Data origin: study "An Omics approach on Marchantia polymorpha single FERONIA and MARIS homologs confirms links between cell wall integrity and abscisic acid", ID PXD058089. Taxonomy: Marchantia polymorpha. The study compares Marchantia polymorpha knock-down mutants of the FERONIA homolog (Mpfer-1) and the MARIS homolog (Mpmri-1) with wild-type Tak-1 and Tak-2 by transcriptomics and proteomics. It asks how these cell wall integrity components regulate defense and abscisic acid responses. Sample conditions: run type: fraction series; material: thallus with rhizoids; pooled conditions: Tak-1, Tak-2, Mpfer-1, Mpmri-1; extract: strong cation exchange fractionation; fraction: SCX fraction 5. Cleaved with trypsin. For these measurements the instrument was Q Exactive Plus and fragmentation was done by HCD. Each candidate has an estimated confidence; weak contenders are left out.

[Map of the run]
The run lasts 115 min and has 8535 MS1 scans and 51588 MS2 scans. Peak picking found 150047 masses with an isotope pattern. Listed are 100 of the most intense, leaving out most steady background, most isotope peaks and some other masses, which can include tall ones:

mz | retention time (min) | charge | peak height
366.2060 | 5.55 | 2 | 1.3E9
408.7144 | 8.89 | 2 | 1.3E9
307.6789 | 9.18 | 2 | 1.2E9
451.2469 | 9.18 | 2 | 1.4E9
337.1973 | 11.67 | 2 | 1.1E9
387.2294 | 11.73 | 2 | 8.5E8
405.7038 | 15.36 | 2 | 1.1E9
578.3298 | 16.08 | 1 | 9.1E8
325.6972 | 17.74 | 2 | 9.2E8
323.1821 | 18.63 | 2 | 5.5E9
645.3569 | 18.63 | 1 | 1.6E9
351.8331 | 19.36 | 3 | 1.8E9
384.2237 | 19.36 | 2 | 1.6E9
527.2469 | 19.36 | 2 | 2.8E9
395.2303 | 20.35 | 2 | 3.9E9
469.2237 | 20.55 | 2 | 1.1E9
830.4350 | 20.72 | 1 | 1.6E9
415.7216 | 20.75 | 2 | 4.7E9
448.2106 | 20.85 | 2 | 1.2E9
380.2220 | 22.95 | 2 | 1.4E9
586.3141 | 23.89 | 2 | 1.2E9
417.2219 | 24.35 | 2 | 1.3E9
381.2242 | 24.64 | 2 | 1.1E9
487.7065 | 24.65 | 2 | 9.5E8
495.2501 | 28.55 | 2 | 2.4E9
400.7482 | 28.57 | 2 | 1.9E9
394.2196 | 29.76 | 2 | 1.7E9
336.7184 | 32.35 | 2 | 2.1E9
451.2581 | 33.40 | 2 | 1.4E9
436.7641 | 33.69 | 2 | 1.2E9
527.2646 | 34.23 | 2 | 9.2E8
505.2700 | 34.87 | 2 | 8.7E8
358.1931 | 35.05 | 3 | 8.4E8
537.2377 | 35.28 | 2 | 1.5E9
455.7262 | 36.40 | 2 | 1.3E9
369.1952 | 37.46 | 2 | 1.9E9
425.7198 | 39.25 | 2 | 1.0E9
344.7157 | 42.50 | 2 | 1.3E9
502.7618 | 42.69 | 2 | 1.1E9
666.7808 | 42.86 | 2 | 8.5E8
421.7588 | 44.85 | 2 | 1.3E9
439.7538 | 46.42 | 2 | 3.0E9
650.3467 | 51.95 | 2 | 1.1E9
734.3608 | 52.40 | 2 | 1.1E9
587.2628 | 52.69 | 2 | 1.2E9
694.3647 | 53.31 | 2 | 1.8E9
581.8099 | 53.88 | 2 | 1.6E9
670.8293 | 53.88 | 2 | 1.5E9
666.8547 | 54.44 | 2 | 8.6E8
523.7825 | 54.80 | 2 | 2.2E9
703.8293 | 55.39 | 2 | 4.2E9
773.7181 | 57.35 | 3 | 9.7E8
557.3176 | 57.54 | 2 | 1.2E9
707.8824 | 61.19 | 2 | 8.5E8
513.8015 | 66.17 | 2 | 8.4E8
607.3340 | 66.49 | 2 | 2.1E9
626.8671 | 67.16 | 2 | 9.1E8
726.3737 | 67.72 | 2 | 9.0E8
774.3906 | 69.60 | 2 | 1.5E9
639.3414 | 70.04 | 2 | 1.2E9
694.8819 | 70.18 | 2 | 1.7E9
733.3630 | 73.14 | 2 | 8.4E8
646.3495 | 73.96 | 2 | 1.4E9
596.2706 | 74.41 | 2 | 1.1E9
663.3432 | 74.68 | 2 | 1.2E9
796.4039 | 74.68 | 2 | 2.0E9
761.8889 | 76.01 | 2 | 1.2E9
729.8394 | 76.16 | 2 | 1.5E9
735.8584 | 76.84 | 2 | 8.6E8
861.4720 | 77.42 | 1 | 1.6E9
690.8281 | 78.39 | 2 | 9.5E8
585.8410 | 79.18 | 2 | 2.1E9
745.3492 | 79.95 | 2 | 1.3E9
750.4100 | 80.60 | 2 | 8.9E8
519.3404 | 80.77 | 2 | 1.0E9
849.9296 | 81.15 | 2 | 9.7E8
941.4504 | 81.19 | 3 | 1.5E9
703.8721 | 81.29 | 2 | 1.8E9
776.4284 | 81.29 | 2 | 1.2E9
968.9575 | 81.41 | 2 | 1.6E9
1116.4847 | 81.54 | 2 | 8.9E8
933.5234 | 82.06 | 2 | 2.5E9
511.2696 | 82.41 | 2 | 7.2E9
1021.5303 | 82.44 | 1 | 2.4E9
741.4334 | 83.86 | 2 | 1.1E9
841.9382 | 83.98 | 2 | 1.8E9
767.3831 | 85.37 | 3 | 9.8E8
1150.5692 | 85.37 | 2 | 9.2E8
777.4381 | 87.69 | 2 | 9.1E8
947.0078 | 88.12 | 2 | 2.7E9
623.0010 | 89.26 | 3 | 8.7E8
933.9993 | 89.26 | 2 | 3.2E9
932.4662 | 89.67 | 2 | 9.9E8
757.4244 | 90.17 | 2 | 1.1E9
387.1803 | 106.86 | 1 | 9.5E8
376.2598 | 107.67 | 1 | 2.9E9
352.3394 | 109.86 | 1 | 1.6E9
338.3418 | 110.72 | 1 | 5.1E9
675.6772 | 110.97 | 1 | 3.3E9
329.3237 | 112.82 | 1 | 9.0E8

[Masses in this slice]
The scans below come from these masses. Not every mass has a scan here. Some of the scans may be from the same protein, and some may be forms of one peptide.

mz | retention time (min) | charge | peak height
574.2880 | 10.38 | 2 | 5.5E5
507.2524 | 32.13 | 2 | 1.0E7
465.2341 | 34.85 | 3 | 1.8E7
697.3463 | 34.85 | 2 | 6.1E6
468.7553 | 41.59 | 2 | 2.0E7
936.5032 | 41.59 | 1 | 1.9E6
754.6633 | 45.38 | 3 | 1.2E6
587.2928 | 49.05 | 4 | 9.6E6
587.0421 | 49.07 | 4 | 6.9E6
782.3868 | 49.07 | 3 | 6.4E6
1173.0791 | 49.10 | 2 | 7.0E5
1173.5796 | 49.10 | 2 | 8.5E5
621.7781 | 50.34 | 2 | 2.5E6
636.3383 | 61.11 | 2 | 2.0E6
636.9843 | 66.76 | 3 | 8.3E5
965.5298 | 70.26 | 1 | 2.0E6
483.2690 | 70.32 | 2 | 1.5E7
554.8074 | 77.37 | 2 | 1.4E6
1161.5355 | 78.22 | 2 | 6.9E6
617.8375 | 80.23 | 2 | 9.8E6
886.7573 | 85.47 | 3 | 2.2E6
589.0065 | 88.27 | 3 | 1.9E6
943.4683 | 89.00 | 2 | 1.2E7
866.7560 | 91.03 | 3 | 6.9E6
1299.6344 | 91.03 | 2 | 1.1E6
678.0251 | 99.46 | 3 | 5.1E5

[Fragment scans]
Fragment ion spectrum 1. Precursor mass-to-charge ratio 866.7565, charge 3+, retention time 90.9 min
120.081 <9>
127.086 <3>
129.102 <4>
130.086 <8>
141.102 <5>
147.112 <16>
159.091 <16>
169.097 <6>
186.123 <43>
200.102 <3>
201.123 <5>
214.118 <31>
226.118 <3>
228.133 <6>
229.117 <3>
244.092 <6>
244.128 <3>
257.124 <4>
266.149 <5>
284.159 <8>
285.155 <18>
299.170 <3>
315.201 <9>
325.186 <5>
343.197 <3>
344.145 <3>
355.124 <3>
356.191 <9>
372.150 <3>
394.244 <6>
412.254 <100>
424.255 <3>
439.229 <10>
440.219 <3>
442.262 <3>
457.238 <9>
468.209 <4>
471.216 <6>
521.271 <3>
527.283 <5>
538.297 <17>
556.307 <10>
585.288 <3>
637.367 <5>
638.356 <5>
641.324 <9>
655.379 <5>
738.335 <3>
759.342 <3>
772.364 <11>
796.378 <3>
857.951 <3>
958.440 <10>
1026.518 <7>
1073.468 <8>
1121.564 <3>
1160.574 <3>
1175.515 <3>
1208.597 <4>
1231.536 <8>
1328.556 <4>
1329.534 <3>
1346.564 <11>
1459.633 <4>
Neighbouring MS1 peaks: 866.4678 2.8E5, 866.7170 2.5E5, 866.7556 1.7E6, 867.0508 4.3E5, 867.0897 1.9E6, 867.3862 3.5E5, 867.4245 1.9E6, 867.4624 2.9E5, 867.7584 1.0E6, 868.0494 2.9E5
Putative peptide: NVAATVVQQDLLDGTDWMNDPPAK
Probability correct: 99%
Protein: VHS domain-containing protein (AXG93_3005s1230, A0A176WLE0)
Annotation: 412.25: y4, 186.12: a2, 214.12: b2, 285.16: b3, 538.30: b6-H2O, 159.09: imm W, 147.11: y1, 772.36: y7, 1346.56: y12, 958.44: y8, 556.31: b6, 439.23: b5-H2O, 315.20: y3, 641.32: y6, 356.19: b4, 457.24: b5, 130.09: y1-NH3, 1231.54: y11, 1073.47: y9, 1026.52: b10, 394.24: y4-H2O, 169.10: internal PA, 228.13: internal VQ, 244.09: internal QD, 471.22: y8-NH3++, 655.38: b7, 527.28: y5, 201.12: y2-NH3, 141.10: internal PA-CO, 266.15: internal PPA, 637.37: b7-H2O, 257.12: internal QQ, 1328.56: y12-H2O, 129.10: y1-H2O, 343.20: internal VAAT, 226.12: internal AAT-H2O, 229.12: internal DL, 372.15: internal QQD, 244.13: internal AAT, 1329.53: y12-NH3

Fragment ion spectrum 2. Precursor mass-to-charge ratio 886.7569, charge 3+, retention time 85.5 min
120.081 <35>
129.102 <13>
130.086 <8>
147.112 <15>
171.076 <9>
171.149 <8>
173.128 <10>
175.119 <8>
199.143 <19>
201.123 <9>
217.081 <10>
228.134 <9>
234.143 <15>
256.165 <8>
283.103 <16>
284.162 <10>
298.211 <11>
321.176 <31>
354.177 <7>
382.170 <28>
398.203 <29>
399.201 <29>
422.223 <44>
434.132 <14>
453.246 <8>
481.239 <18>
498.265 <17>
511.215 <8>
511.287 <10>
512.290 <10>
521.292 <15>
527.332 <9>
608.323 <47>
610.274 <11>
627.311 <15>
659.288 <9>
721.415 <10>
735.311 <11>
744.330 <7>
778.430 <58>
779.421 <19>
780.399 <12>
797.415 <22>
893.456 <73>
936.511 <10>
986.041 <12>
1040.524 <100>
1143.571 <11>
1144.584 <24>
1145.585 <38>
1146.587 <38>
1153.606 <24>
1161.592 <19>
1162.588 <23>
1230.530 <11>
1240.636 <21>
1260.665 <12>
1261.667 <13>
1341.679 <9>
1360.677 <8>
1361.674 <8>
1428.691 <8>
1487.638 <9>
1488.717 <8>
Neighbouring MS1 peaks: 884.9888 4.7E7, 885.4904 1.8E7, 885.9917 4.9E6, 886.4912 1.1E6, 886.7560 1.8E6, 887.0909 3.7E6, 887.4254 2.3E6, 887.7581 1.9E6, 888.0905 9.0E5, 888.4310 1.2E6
Putative peptide: VGNGAVEGLGM(ox)NDSTSLFDGLSVTSSK
Probability correct: 99%
Protein: VHS domain-containing protein (AXG93_3005s1230, A0A176WLE0)
Annotation: 1040.52: y10, 893.46: y9, 778.43: y8, 608.32: y6, 422.22: y4, 120.08: imm F, 321.18: y3, 399.20: b5, 382.17: b5-NH3, 1153.61: y11, 797.42: b9, 1240.64: y12, 481.24: b6-NH3, 498.27: b6, 234.14: y2, 147.11: y1, 627.31: b7, 521.29: y5, 434.13: internal GM(ox)ND, 129.10: a2, 610.27: b7-NH3, 1230.53: b13, 173.13: internal SL-CO, 721.42: y7, 228.13: internal GAV, 201.12: internal SL, 1341.68: y13, 1487.64: b16-H2O, 130.09: y1-NH3

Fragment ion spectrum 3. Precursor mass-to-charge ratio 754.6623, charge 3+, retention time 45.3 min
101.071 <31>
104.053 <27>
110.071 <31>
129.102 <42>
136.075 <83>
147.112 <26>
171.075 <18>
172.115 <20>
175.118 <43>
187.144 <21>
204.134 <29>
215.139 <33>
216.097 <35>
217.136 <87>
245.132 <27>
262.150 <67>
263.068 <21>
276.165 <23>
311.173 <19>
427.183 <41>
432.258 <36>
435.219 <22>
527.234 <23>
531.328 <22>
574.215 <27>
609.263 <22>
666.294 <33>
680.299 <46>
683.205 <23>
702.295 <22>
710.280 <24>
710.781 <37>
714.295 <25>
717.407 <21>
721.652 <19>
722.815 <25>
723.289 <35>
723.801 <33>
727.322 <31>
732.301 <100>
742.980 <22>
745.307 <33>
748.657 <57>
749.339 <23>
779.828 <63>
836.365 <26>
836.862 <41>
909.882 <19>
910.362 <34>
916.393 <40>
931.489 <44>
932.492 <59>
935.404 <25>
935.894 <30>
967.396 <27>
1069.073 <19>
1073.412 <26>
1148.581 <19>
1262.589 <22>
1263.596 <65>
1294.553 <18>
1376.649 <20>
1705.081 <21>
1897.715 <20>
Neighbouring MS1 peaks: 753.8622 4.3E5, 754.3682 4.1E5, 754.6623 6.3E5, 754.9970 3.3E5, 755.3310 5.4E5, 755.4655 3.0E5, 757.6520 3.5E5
Putative peptide: QSIDM(ox)INNYNHYSGSSSGSGK
Probability correct: 99%
Protein: VHS domain-containing protein (AXG93_3005s1230, A0A176WLE0)
Annotation: 136.08: imm Y, 779.83: y15++, 748.66: p-H2O+++, 129.10: y1-H2O, 427.18: b4-NH3, 836.86: y16++ isotope, 916.39: y10, 216.10: b2, 666.29: y8, 101.07: a1, 110.07: imm H, 204.13: y2, 104.05: imm M, 574.22: b5-NH3, 967.40: y18++, 147.11: y1, 836.37: y16++, 722.82: y14++, 714.30: y14-NH3++, 935.40: y18-CH4SO++, 527.23: y11++, 435.22: y5, 311.17: b3-H2O, 909.88: y17++

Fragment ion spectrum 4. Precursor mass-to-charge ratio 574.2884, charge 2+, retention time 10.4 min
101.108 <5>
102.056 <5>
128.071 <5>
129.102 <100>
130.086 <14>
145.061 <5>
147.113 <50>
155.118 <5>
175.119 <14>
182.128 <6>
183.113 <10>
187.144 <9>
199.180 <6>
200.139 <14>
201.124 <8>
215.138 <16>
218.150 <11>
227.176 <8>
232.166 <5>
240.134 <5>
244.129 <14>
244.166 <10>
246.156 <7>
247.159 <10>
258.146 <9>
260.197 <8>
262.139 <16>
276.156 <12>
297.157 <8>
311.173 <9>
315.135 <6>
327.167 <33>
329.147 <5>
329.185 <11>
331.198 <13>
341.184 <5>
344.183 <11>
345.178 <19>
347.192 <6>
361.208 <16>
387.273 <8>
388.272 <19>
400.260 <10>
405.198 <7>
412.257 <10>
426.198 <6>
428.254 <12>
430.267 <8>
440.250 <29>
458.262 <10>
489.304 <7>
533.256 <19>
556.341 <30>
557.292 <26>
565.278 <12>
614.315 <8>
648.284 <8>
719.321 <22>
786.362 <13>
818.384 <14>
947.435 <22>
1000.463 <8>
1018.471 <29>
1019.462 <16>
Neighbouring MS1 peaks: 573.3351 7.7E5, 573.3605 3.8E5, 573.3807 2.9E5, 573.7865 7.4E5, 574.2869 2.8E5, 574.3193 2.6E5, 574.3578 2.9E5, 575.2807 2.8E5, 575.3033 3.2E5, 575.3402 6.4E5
Putative peptide: KAEVADGDVDK with an M+1 precursor
Probability correct: 99%
Protein: SEC7 domain-containing protein (AXG93_2637s1050, A0A176VEI4)
Annotation: 129.10: y1-H2O, 147.11: y1, 327.17: b7-H2O++, 1018.47: y10, 719.32: y7, 947.44: y9, 533.26: y5, 361.21: y3, 262.14: y2, 200.14: b2, 244.13: y2-H2O, 130.09: y1-NH3, 818.38: y8, 786.36: b8, 565.28: p-NH3++, 428.25: b4, 329.19: b3, 344.18: y3-NH3, 183.11: b2-NH3, 311.17: b3-H2O, 648.28: y6, 1000.46: b10, 614.32: b6, 182.13: b2-H2O, 102.06: imm E, 101.11: a1

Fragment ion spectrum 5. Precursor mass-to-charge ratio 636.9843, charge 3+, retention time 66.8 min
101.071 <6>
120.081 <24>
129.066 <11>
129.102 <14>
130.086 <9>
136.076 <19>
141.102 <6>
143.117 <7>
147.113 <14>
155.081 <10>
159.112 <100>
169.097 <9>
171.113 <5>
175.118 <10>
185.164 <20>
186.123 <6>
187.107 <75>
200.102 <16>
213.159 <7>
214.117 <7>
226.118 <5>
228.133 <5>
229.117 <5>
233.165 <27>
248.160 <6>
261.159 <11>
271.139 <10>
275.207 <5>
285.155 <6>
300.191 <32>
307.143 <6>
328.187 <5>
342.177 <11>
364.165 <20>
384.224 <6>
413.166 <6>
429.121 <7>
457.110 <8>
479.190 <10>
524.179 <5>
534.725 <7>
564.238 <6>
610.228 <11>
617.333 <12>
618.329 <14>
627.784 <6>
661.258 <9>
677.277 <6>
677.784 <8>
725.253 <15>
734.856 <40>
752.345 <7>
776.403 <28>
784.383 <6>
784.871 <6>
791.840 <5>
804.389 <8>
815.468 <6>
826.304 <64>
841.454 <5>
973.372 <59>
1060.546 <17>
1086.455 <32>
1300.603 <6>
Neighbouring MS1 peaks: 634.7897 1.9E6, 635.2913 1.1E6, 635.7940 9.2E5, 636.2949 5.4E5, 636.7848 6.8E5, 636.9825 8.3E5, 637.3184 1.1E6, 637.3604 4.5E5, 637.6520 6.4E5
Putative peptide: unknown

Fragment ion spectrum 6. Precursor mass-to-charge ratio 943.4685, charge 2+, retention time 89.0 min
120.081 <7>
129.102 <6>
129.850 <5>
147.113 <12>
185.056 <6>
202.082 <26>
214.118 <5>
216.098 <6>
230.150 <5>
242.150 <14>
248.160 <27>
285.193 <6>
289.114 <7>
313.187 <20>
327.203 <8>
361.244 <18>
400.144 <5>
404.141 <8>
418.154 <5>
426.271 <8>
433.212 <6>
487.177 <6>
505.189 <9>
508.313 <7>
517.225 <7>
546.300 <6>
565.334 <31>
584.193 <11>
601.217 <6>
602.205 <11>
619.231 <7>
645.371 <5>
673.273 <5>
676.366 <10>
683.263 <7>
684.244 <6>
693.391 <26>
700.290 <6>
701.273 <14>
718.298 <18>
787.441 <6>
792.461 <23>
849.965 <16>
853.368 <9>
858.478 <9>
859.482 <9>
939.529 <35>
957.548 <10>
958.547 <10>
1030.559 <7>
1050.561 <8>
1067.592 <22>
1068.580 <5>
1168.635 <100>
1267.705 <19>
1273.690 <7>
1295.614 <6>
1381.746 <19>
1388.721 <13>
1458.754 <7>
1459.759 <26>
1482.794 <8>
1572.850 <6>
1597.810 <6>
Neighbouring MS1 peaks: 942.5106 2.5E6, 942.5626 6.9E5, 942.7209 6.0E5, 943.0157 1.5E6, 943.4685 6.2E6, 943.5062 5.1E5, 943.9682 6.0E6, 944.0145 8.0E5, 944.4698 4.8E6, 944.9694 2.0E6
Putative peptide: SNSDTNVTQFVQGFITK
Probability correct: 99%
Protein: SEC7 domain-containing protein (AXG93_2637s1050, A0A176VEI4)
Annotation: 1168.64: y10, 939.53: y8, 565.33: y5, 248.16: y2, 693.39: y6, 202.08: b2, 792.46: y7, 1067.59: y9, 1381.75: y12, 1267.71: y11, 361.24: y3, 718.30: b7, 701.27: b7-NH3, 147.11: y1, 602.21: b6-NH3, 676.37: y6-NH3, 505.19: b5, 1482.79: y13, 1050.56: y9-NH3, 404.14: b4, 289.11: b3, 120.08: imm F, 508.31: y4, 619.23: b6, 601.22: b6-H2O, 487.18: b5-H2O, 700.29: b7-H2O, 129.10: y1-H2O, 1597.81: y14, 185.06: b2-NH3, 216.10: internal TN, 214.12: internal NV, 230.15: y2-H2O, 418.15: internal NSDT
Looks chimeric with: VAAAIADSDIVAAAVLSGNR (2+), giving 242.15: b3, 313.19: b4, 426.27: b5, 433.21: y4, 546.30: y5, 645.37: y6, 787.44: y8, 858.48: y9, 957.55: y10, 1458.75: y15

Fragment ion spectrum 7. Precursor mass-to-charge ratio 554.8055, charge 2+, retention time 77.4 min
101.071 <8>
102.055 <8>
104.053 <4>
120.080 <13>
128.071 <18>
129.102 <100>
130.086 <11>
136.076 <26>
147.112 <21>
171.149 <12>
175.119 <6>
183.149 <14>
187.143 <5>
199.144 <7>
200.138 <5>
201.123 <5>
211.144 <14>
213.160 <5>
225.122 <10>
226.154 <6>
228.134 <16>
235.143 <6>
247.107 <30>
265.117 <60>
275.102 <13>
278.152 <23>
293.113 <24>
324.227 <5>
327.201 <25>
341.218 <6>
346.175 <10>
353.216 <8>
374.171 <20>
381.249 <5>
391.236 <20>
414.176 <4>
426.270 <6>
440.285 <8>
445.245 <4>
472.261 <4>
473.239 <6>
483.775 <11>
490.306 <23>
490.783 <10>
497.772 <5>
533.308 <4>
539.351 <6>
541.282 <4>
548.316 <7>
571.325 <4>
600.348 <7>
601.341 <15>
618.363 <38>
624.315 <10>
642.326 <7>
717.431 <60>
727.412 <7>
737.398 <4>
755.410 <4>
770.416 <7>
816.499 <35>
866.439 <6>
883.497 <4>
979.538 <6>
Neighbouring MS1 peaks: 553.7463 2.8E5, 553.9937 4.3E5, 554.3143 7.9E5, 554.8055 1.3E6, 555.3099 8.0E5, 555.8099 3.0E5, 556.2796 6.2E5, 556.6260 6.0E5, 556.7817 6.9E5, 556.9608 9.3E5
Putative peptide: EYVVQVLMK
Probability correct: 99%
Protein: Adaptor protein ClpS core domain-containing protein (AXG93_1062s1180, A0A176W781)
Annotation: 129.10: y1-H2O, 717.43: y6, 265.12: a2, 618.36: y5, 816.50: y7, 136.08: imm Y, 327.20: internal VVQ, 293.11: b2, 278.15: y2, 490.31: y4, 147.11: y1, 391.24: y3, 374.17: b3-H2O, 228.13: internal VQ, 601.34: y5-NH3, 275.10: b2-H2O, 171.15: internal VV-CO, 130.09: y1-NH3, 102.06: a1, 440.29: internal VQVL, 101.07: imm Q, 199.14: internal VV, 426.27: internal VVQV, 341.22: internal QVL, 473.24: b4-H2O, 200.14: internal VQ-CO, 213.16: internal VL, 104.05: imm M, 472.26: internal QVLM

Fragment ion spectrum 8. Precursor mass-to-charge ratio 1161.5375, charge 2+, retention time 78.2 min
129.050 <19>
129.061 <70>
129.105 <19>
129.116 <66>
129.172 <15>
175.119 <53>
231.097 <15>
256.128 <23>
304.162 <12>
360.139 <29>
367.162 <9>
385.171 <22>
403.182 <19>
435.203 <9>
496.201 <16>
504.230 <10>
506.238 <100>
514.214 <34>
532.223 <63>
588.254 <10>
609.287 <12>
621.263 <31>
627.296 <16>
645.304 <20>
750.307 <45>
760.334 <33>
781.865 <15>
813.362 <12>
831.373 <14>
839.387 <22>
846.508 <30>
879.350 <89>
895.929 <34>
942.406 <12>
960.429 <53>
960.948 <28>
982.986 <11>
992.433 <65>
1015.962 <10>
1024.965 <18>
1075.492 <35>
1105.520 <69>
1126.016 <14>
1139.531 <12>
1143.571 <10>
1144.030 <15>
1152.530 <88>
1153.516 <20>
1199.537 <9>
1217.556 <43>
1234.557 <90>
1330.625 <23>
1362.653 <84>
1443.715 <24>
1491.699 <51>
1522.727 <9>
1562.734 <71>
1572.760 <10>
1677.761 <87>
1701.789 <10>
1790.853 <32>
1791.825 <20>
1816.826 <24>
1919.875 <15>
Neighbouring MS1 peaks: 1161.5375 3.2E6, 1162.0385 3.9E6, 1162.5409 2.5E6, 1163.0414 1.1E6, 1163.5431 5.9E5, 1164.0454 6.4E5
Putative peptide: none found

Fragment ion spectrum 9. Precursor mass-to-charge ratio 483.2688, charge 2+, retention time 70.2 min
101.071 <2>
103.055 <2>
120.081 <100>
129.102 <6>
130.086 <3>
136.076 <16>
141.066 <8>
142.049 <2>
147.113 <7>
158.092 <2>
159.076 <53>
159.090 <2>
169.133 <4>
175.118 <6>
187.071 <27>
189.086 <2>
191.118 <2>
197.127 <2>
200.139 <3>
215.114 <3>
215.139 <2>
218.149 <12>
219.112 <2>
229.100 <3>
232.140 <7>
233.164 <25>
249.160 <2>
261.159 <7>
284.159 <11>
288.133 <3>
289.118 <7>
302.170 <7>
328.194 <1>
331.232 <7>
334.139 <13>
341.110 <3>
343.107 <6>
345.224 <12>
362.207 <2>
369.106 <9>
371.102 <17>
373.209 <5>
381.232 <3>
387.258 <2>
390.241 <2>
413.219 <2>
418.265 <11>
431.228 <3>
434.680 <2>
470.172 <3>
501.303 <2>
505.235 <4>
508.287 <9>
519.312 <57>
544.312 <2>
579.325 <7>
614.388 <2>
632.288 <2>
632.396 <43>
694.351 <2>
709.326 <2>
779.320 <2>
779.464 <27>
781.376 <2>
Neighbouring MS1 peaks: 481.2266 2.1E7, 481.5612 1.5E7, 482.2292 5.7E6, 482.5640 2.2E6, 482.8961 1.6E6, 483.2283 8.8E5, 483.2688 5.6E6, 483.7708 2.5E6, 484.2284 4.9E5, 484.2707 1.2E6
Putative peptide: DAFITSLAK
Probability correct: 99%
Protein: SEC7 domain-containing protein (AXG93_2637s1050, A0A176VEI4)
Annotation: 120.08: imm F, 519.31: y5, 159.08: a2, 632.40: y6, 187.07: b2, 779.46: y7, 233.16: internal FI-CO, 334.14: b3, 218.15: y2, 284.16: internal ITS-H2O, 418.27: y4, 331.23: y3, 302.17: internal ITS, 147.11: y1, 261.16: internal FI, 129.10: y1-H2O, 373.21: internal TSLA, 200.14: y2-H2O, 381.23: y7-H2O++, 130.09: y1-NH3, 191.12: internal AF-CO, 501.30: y5-H2O, 362.21: internal FIT, 614.39: y6-H2O, 189.09: internal TS, 219.11: internal AF, 197.13: internal IT-H2O, 215.14: internal IT

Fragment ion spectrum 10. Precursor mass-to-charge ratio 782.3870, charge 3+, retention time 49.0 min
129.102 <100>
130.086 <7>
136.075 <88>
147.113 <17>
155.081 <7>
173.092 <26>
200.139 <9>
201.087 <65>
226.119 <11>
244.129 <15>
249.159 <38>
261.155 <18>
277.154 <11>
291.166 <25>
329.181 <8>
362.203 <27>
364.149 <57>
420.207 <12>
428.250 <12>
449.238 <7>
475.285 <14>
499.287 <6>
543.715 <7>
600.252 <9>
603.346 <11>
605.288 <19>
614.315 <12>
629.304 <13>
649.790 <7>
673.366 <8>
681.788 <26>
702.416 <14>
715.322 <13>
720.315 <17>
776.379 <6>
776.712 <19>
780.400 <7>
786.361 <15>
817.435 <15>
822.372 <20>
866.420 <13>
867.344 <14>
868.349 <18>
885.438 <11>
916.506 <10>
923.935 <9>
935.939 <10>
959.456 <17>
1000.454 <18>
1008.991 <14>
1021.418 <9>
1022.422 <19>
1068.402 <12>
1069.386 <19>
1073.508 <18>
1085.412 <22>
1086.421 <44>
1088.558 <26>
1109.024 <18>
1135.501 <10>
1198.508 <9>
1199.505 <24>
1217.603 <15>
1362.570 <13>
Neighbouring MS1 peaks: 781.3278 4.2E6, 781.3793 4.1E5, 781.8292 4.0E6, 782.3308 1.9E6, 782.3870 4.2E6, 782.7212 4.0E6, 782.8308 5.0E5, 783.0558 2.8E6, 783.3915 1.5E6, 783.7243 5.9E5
Putative peptide: KAEVADGDVDKEGDVDVQITNK
Probability correct: 99%
Protein: SEC7 domain-containing protein (AXG93_2637s1050, A0A176VEI4)
Annotation: 129.10: y1-H2O, 201.09: internal AE, 362.20: y3, 173.09: y3-NH3++, 1088.56: y10, 822.37: b16++, 776.71: p-NH3+++, 1109.02: y21++, 1073.51: y20++, 1000.45: b10, 261.16: y2, 147.11: y1, 959.46: y18++, 244.13: y2-NH3, 786.36: b8, 817.44: y7, 1217.60: y11, 1008.99: y19++, 475.29: y4, 702.42: y6, 629.30: b12++, 715.32: b14++, 866.42: y16++, 614.32: b6, 428.25: b4, 885.44: b9, 603.35: y5, 916.51: y8, 935.94: b18++, 200.14: b2, 923.94: y17++, 329.18: b3, 780.40: y14++, 130.09: y1-NH3, 499.29: b5, 776.38: p-H2O+++

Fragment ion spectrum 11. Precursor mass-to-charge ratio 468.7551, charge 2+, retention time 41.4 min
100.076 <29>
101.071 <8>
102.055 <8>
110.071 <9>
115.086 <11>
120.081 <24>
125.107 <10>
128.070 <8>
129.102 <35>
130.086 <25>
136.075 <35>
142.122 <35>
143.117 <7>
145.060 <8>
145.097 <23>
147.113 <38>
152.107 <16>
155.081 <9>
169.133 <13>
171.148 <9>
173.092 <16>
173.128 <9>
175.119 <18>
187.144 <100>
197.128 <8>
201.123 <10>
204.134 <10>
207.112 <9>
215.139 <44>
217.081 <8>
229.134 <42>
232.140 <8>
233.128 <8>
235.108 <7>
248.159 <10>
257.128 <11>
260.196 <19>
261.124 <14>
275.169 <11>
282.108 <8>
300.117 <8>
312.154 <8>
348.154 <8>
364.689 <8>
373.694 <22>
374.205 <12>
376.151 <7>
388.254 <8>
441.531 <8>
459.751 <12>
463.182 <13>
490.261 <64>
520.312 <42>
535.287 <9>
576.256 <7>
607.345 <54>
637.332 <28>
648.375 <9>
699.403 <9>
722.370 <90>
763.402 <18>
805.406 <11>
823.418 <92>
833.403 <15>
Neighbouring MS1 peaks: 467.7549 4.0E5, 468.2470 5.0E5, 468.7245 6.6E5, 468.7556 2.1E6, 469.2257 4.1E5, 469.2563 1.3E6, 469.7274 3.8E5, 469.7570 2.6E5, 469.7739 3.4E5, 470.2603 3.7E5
Putative peptide: LTDSPYLK
Probability correct: 99%
Protein: SEC7 domain-containing protein (AXG93_2637s1050, A0A176VEI4)
Annotation: 187.14: a2, 823.42: y7, 722.37: y6, 607.35: y5, 215.14: b2, 520.31: y4, 147.11: y1, 129.10: y1-H2O, 136.08: imm Y, 130.09: y1-NH3, 260.20: y2, 261.12: internal PY, 463.18: internal DSPY, 374.21: internal PYL, 459.75: p-H2O++, 805.41: y7-H2O, 217.08: internal TD, 233.13: internal PY-CO, 282.11: internal DSP-H2O, 197.13: b2-H2O, 312.15: b3-H2O, 300.12: internal DSP, 348.15: internal SPY
Looks chimeric with: ATDIM(ox)IAGK (2+), giving 173.09: b2, 204.13: y2, 275.17: y3, 388.25: y4, 535.29: y5, 648.38: y6, 763.40: y7

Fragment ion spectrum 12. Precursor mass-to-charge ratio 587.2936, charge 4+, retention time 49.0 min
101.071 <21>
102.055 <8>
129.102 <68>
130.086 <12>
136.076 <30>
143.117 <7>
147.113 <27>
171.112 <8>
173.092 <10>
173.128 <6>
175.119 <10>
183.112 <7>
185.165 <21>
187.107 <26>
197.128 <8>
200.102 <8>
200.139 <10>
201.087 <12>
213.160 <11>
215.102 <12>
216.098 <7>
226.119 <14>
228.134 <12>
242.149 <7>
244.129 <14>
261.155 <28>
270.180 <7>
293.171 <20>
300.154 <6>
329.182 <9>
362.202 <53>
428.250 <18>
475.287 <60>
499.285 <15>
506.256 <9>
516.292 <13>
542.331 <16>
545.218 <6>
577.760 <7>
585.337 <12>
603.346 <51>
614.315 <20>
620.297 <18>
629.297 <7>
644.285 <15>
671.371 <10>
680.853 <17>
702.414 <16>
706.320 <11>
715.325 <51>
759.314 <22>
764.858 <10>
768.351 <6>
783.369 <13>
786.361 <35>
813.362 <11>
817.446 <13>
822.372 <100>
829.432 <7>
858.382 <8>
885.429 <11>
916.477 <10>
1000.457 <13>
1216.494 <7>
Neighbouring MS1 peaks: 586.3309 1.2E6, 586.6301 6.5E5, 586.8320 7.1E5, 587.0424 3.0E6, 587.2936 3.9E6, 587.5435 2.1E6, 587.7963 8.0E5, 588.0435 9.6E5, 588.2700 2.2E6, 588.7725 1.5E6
Putative peptide: KAEVADGDVDKEGDVDVQITNK with an M+1 precursor
Probability correct: 99%
Protein: SEC7 domain-containing protein (AXG93_2637s1050, A0A176VEI4)
Annotation: 822.37: b16++, 129.10: y1-H2O, 475.29: y4, 362.20: y3, 715.33: b14++, 603.35: y5, 786.36: b8, 261.16: y2, 147.11: y1, 187.11: internal DV-CO, 101.07: imm Q, 614.32: b6, 293.17: y5-H2O++, 620.30: b12-H2O++, 428.25: b4, 702.41: y6, 499.29: b5, 244.13: y2-NH3, 1000.46: b10, 817.45: y7, 201.09: internal AE, 130.09: y1-NH3, 215.10: internal DV, 228.13: internal VQ, 585.34: y5-H2O, 885.43: b9, 813.36: b16-H2O++, 706.32: b14-H2O++, 764.86: b15++, 200.14: b2, 173.09: y3-NH3++, 329.18: b3, 102.06: imm E, 171.11: internal VA, 216.10: internal TN, 242.15: internal QI, 183.11: b2-NH3, 143.12: internal VA-CO, 629.30: b12++, 768.35: b8-H2O, 300.15: internal AEV

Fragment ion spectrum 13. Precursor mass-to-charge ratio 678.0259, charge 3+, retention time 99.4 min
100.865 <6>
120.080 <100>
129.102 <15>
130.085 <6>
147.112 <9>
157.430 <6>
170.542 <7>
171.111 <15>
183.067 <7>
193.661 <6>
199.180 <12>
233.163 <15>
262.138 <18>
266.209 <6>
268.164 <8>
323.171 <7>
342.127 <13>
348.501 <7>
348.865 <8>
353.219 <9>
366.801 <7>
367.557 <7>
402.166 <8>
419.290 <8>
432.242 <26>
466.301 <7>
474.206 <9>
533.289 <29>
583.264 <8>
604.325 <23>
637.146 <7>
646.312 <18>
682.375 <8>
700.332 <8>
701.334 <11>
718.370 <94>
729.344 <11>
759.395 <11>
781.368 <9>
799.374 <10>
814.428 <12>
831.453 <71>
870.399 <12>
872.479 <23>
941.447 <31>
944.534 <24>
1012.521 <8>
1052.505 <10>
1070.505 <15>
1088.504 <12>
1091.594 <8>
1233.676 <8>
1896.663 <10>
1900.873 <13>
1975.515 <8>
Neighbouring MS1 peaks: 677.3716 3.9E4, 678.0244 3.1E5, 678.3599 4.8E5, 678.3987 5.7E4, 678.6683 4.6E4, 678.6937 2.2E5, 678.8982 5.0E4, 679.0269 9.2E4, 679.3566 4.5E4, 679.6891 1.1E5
Putative peptide: LGSTPEDVAAFLINATGLDK
Probability correct: 99%
Protein: SEC7 domain-containing protein (AXG93_2637s1050, A0A176VEI4)
Annotation: 120.08: imm F, 718.37: y7, 831.45: y8, 941.45: b10, 533.29: y5, 432.24: y4, 944.53: y9, 604.33: y6, 262.14: y2, 129.10: y1-H2O, 1070.51: b11-H2O, 171.11: b2, 342.13: internal PED, 814.43: y8-NH3, 701.33: y7-NH3, 799.37: b8, 147.11: y1, 781.37: b8-H2O, 1091.59: y10, 1233.68: y12, 583.26: internal PEDVAA, 130.09: y1-NH3

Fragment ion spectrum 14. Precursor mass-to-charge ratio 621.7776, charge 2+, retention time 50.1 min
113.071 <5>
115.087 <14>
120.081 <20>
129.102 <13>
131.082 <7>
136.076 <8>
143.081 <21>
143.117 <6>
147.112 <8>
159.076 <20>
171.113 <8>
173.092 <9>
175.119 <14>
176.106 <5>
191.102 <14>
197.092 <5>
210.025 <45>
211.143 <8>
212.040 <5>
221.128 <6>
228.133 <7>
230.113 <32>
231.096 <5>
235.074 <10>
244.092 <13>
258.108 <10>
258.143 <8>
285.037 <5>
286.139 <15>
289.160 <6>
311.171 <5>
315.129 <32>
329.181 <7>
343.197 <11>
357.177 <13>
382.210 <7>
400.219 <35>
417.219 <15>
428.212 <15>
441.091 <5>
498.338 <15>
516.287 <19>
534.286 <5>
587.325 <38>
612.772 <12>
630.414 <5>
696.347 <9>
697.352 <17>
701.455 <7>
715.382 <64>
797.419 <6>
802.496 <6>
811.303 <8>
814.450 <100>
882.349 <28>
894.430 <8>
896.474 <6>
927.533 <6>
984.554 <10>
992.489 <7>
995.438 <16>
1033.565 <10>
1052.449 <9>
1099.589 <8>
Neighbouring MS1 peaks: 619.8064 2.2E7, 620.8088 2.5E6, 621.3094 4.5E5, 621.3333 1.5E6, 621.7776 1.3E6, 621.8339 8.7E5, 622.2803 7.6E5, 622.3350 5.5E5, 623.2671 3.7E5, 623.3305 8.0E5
Putative peptide: unassigned

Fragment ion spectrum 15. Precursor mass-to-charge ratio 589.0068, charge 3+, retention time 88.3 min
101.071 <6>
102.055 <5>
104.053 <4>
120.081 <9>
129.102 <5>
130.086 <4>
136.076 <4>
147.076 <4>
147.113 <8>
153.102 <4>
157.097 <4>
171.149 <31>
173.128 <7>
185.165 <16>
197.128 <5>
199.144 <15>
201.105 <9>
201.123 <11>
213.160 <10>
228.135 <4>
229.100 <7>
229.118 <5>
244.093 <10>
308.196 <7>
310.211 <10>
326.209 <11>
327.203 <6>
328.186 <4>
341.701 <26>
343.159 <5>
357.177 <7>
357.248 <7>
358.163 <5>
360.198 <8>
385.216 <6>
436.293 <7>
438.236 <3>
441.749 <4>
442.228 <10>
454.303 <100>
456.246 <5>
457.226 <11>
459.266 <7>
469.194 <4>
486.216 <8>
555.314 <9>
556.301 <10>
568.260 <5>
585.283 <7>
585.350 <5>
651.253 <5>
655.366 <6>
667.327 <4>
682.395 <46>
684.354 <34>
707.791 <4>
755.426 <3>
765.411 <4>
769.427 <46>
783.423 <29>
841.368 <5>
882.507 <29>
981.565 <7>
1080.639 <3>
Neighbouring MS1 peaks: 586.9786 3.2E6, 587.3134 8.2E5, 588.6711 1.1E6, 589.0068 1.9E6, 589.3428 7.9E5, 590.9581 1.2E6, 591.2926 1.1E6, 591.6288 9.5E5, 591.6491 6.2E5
Putative peptide: VVQDIEVVLSPMPPLK with an M+1 precursor
Probability correct: 99%
Protein: SEC7 domain-containing protein (AXG93_2637s1050, A0A176VEI4)
Annotation: 454.30: y4, 682.40: y6, 769.43: y7, 684.35: b6, 171.15: a2, 882.51: p++, 783.42: b7, 341.70: y6++, 185.17: internal VL-CO, 199.14: b2, 201.12: internal LS, 457.23: internal DIEV, 244.09: internal QD, 442.23: b4, 213.16: internal VL, 201.11: internal PM-CO, 555.31: b5, 147.11: y1, 486.22: internal QDIE, 357.25: y3, 436.29: y4-H2O, 308.20: internal PPL, 173.13: internal LS-CO, 981.57: y9, 357.18: internal QDI, 229.10: internal PM, 385.22: y7++, 327.20: b3, 101.07: imm Q, 129.10: y1-H2O, 229.12: internal DI, 358.16: internal DIE, 102.06: imm E, 585.35: y5, 343.16: internal VQD, 456.25: internal VQDI, 104.05: imm M, 228.14: internal VQ, 130.09: y1-NH3, 328.19: internal EVV, 765.41: b7-H2O, 667.33: b6-NH3, 1080.64: y10, 755.43: a7

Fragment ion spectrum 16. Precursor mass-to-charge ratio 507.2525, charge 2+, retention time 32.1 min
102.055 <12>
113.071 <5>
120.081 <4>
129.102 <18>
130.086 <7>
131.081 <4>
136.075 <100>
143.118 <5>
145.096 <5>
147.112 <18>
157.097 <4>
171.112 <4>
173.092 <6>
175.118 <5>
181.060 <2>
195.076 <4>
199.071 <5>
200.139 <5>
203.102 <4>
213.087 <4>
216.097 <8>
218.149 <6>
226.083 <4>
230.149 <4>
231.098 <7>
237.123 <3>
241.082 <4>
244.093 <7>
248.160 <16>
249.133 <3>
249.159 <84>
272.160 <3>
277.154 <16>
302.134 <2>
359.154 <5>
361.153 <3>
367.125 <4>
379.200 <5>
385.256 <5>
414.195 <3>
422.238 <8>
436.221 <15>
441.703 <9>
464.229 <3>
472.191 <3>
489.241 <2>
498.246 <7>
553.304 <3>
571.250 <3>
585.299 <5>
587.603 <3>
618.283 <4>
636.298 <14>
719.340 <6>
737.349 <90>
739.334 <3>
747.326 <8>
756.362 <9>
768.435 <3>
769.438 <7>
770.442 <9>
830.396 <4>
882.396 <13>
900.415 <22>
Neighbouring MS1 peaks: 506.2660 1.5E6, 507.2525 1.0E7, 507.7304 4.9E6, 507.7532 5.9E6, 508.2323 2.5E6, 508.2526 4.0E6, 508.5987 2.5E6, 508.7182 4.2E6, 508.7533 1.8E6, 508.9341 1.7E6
Putative peptide: LYTEAGMTK
Probability correct: 99%
Protein: Beta-galactosidase (Mp_4g01390, A0AAF6B559)
Annotation: 136.08: imm Y, 737.35: y7, 249.16: a2, 900.42: y8, 147.11: y1, 129.10: y1-H2O, 248.16: y2, 277.15: b2, 436.22: y4, 636.30: y6, 882.40: y8-H2O, 102.06: imm E, 441.70: y8-H2O++, 130.09: y1-NH3, 231.10: internal TE, 498.25: p-H2O++, 719.34: y7-H2O, 379.20: y3, 359.15: internal TEAG, 213.09: internal TE-H2O, 230.15: y2-H2O, 203.10: internal TE-CO, 361.15: internal AGMT, 302.13: internal TEA

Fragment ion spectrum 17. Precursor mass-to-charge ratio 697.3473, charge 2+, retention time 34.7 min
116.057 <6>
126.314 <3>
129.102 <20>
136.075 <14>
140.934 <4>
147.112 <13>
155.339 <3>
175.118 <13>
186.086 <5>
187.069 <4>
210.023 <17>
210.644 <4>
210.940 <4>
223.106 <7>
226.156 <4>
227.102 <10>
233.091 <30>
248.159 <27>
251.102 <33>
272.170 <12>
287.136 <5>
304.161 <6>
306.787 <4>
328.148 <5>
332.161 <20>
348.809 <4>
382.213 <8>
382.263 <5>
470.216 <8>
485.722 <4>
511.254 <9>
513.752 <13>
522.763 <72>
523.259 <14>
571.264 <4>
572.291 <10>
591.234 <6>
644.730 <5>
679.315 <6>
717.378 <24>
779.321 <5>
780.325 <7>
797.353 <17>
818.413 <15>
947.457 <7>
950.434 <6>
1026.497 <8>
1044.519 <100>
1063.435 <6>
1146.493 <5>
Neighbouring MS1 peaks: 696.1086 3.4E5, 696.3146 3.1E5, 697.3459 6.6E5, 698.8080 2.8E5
Putative peptide: YSVPETPKEDTK
Probability correct: 99%
Protein: VHS domain-containing protein (AXG93_3005s1230, A0A176WLE0)
Annotation: 1044.52: y9, 522.76: y9++, 251.10: b2, 233.09: b2-H2O, 248.16: y2, 717.38: y6, 332.16: b3-H2O, 129.10: y1-H2O, 818.41: y7, 136.08: imm Y, 147.11: y1, 513.75: y9-H2O++, 572.29: y10++, 227.10: internal PE, 1026.50: y9-H2O, 223.11: a2, 947.46: y8, 328.15: internal PET, 226.16: internal PK

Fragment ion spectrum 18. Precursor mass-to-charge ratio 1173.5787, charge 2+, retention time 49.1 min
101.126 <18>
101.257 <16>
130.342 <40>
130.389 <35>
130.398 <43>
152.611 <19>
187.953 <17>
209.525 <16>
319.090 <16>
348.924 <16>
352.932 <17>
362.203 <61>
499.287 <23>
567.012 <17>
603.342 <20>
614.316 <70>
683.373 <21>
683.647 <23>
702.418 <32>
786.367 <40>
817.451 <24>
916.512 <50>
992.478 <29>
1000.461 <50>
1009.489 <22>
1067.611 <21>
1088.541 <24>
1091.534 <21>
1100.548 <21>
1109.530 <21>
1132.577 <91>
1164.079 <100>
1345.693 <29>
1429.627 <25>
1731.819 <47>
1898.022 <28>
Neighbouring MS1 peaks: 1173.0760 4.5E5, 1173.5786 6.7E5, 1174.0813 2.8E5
Putative peptide: KAEVADGDVDKEGDVDVQITNK with an M+1 precursor
Probability correct: 90%
Protein: SEC7 domain-containing protein (AXG93_2637s1050, A0A176VEI4)
Annotation: 1164.08: p-H2O++, 614.32: b6, 362.20: y3, 1000.46: b10, 916.51: y8, 1731.82: y16, 786.37: b8, 702.42: y6, 1345.69: y12, 992.48: b19++, 1429.63: b14, 1088.54: y10, 817.45: y7, 499.29: b5, 603.34: y5

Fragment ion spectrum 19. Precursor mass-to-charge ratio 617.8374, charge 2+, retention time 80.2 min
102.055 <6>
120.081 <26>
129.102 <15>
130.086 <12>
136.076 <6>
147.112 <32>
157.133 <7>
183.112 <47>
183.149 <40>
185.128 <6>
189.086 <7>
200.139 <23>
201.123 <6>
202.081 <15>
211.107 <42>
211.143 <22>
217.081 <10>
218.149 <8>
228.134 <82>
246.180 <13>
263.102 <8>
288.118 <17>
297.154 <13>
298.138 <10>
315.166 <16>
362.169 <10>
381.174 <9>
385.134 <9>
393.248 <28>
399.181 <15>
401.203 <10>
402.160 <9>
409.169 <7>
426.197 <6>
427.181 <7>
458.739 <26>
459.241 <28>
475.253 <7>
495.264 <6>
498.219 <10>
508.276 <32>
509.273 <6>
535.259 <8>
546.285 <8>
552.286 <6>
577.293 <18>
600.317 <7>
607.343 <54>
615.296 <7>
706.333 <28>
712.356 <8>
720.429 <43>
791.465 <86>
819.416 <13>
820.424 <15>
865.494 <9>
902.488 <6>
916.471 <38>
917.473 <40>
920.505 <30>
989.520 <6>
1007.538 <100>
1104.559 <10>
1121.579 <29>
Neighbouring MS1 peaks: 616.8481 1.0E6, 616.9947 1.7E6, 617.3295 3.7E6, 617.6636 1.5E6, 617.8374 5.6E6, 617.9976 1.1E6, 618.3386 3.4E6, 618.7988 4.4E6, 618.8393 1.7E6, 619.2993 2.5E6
Putative peptide: LNSEAIVDFVK
Probability correct: 99%
Protein: SEC7 domain-containing protein (AXG93_2637s1050, A0A176VEI4)
Annotation: 1007.54: y9, 791.47: y7, 228.13: b2, 607.34: y5, 720.43: y6, 211.11: b2-NH3, 508.28: y4, 147.11: y1, 920.51: y8, 1121.58: y10, 393.25: y3, 120.08: imm F, 200.14: a2, 288.12: internal SEA, 315.17: b3, 202.08: internal NS, 129.10: y1-H2O, 297.15: b3-H2O, 246.18: y2, 130.09: y1-NH3, 298.14: b3-NH3, 362.17: internal VDF, 1104.56: y10-NH3, 498.22: b5-NH3, 217.08: internal SE, 401.20: internal SEAI, 402.16: internal NSEA, 263.10: internal DF, 427.18: b4-NH3, 475.25: internal IVDF, 157.13: internal AI-CO, 189.09: internal SE-CO, 102.06: imm E, 495.26: y9-H2O++, 902.49: y8-H2O, 989.52: y9-H2O, 185.13: internal AI, 426.20: b4-H2O, 552.29: y10-H2O++

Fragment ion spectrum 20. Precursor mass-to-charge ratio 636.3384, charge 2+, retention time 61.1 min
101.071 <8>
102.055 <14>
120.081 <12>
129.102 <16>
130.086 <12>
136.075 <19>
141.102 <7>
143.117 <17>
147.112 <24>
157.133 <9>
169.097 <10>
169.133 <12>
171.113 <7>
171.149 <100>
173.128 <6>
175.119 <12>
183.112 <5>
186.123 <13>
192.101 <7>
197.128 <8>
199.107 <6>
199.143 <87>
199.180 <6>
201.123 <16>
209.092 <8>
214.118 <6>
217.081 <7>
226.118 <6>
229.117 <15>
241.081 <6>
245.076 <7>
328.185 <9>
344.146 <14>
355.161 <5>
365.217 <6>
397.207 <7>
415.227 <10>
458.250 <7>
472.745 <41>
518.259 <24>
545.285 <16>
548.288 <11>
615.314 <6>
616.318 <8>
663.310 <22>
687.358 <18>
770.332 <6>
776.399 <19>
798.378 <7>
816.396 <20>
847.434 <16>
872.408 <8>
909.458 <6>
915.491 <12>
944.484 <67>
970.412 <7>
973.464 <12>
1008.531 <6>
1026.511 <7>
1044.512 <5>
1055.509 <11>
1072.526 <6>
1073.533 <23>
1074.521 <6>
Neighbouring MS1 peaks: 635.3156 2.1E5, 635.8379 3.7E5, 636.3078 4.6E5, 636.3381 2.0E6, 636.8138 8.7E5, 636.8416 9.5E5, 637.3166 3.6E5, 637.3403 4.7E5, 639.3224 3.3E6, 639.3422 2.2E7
Putative peptide: VVEPALDC(cam)LQK
Probability correct: 99%
Protein: SEC7 domain-containing protein (AXG93_2637s1050, A0A176VEI4)
Annotation: 171.15: a2, 199.14: b2, 944.48: y8, 472.75: y8++, 147.11: y1, 1073.53: y9, 663.31: y5, 776.40: y6, 847.43: y7, 129.10: y1-H2O, 102.06: imm E, 130.09: y1-NH3, 548.29: y4, 1055.51: y9-H2O, 169.10: internal PA, 328.19: b3, 101.07: imm Q, 397.21: internal VEPA, 141.10: internal PA-CO
Looks chimeric with: LDDLEAAPAAMR (2+), giving 175.12: y1, 229.12: b2, 344.15: b3, 545.29: y5, 616.32: y6, 687.36: y7, 816.40: y8, 1044.51: y10

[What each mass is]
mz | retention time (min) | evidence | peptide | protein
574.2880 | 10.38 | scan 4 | KAEVADGDVDK with an M+1 precursor | SEC7 domain-containing protein (A0A176VEI4)
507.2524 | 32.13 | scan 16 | LYTEAGMTK | Beta-galactosidase (A0AAF6B559)
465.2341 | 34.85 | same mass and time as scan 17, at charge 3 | YSVPETPKEDTK | VHS domain-containing protein (A0A176WLE0)
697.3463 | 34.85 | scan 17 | YSVPETPKEDTK | VHS domain-containing protein (A0A176WLE0)
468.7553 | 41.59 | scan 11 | LTDSPYLK | SEC7 domain-containing protein (A0A176VEI4)
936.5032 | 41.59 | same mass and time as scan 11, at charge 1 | LTDSPYLK | SEC7 domain-containing protein (A0A176VEI4)
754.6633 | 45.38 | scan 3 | QSIDM(ox)INNYNHYSGSSSGSGK | VHS domain-containing protein (A0A176WLE0)
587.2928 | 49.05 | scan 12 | KAEVADGDVDKEGDVDVQITNK with an M+1 precursor | SEC7 domain-containing protein (A0A176VEI4)
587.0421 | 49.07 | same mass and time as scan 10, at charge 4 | KAEVADGDVDKEGDVDVQITNK | SEC7 domain-containing protein (A0A176VEI4)
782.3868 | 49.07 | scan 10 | KAEVADGDVDKEGDVDVQITNK | SEC7 domain-containing protein (A0A176VEI4)
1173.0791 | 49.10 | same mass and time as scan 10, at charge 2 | KAEVADGDVDKEGDVDVQITNK | SEC7 domain-containing protein (A0A176VEI4)
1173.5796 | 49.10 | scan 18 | KAEVADGDVDKEGDVDVQITNK with an M+1 precursor | SEC7 domain-containing protein (A0A176VEI4)
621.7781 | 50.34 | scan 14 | unlabelled | -
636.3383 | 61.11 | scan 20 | VVEPALDC(cam)LQK | SEC7 domain-containing protein (A0A176VEI4)
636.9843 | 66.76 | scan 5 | unlabelled | -
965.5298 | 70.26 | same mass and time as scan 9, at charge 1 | DAFITSLAK | SEC7 domain-containing protein (A0A176VEI4)
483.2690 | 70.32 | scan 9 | DAFITSLAK | SEC7 domain-containing protein (A0A176VEI4)
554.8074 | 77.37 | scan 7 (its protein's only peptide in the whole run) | EYVVQVLMK | Adaptor protein ClpS core domain-containing protein (A0A176W781) (rests on one peptide)
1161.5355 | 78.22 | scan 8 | unlabelled | -
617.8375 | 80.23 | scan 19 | LNSEAIVDFVK | SEC7 domain-containing protein (A0A176VEI4)
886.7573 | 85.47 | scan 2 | VGNGAVEGLGM(ox)NDSTSLFDGLSVTSSK | VHS domain-containing protein (A0A176WLE0)
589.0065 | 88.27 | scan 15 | VVQDIEVVLSPMPPLK with an M+1 precursor | SEC7 domain-containing protein (A0A176VEI4)
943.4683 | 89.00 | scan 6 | SNSDTNVTQFVQGFITK | SEC7 domain-containing protein (A0A176VEI4)
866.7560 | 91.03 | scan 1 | NVAATVVQQDLLDGTDWMNDPPAK | VHS domain-containing protein (A0A176WLE0)
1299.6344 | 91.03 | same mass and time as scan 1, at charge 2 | NVAATVVQQDLLDGTDWMNDPPAK | VHS domain-containing protein (A0A176WLE0)
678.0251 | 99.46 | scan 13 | LGSTPEDVAAFLINATGLDK | SEC7 domain-containing protein (A0A176VEI4)

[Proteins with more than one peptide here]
- Scans 1, 2, 3 and 17: 4 peptides of VHS domain-containing protein (AXG93_3005s1230, A0A176WLE0). These scans cover residues 179-199, 441-464, 507-533 and 697-708 of its 727 residues.
- Scans 4, 6, 9, 10, 11, 12, 13, 15, 18, 19 and 20: 9 peptides of SEC7 domain-containing protein (AXG93_2637s1050, A0A176VEI4). These scans cover residues 273-283, 409-441, 489-510, 726-733, 811-830, 1090-1098 and 1249-1259 of its 1955 residues.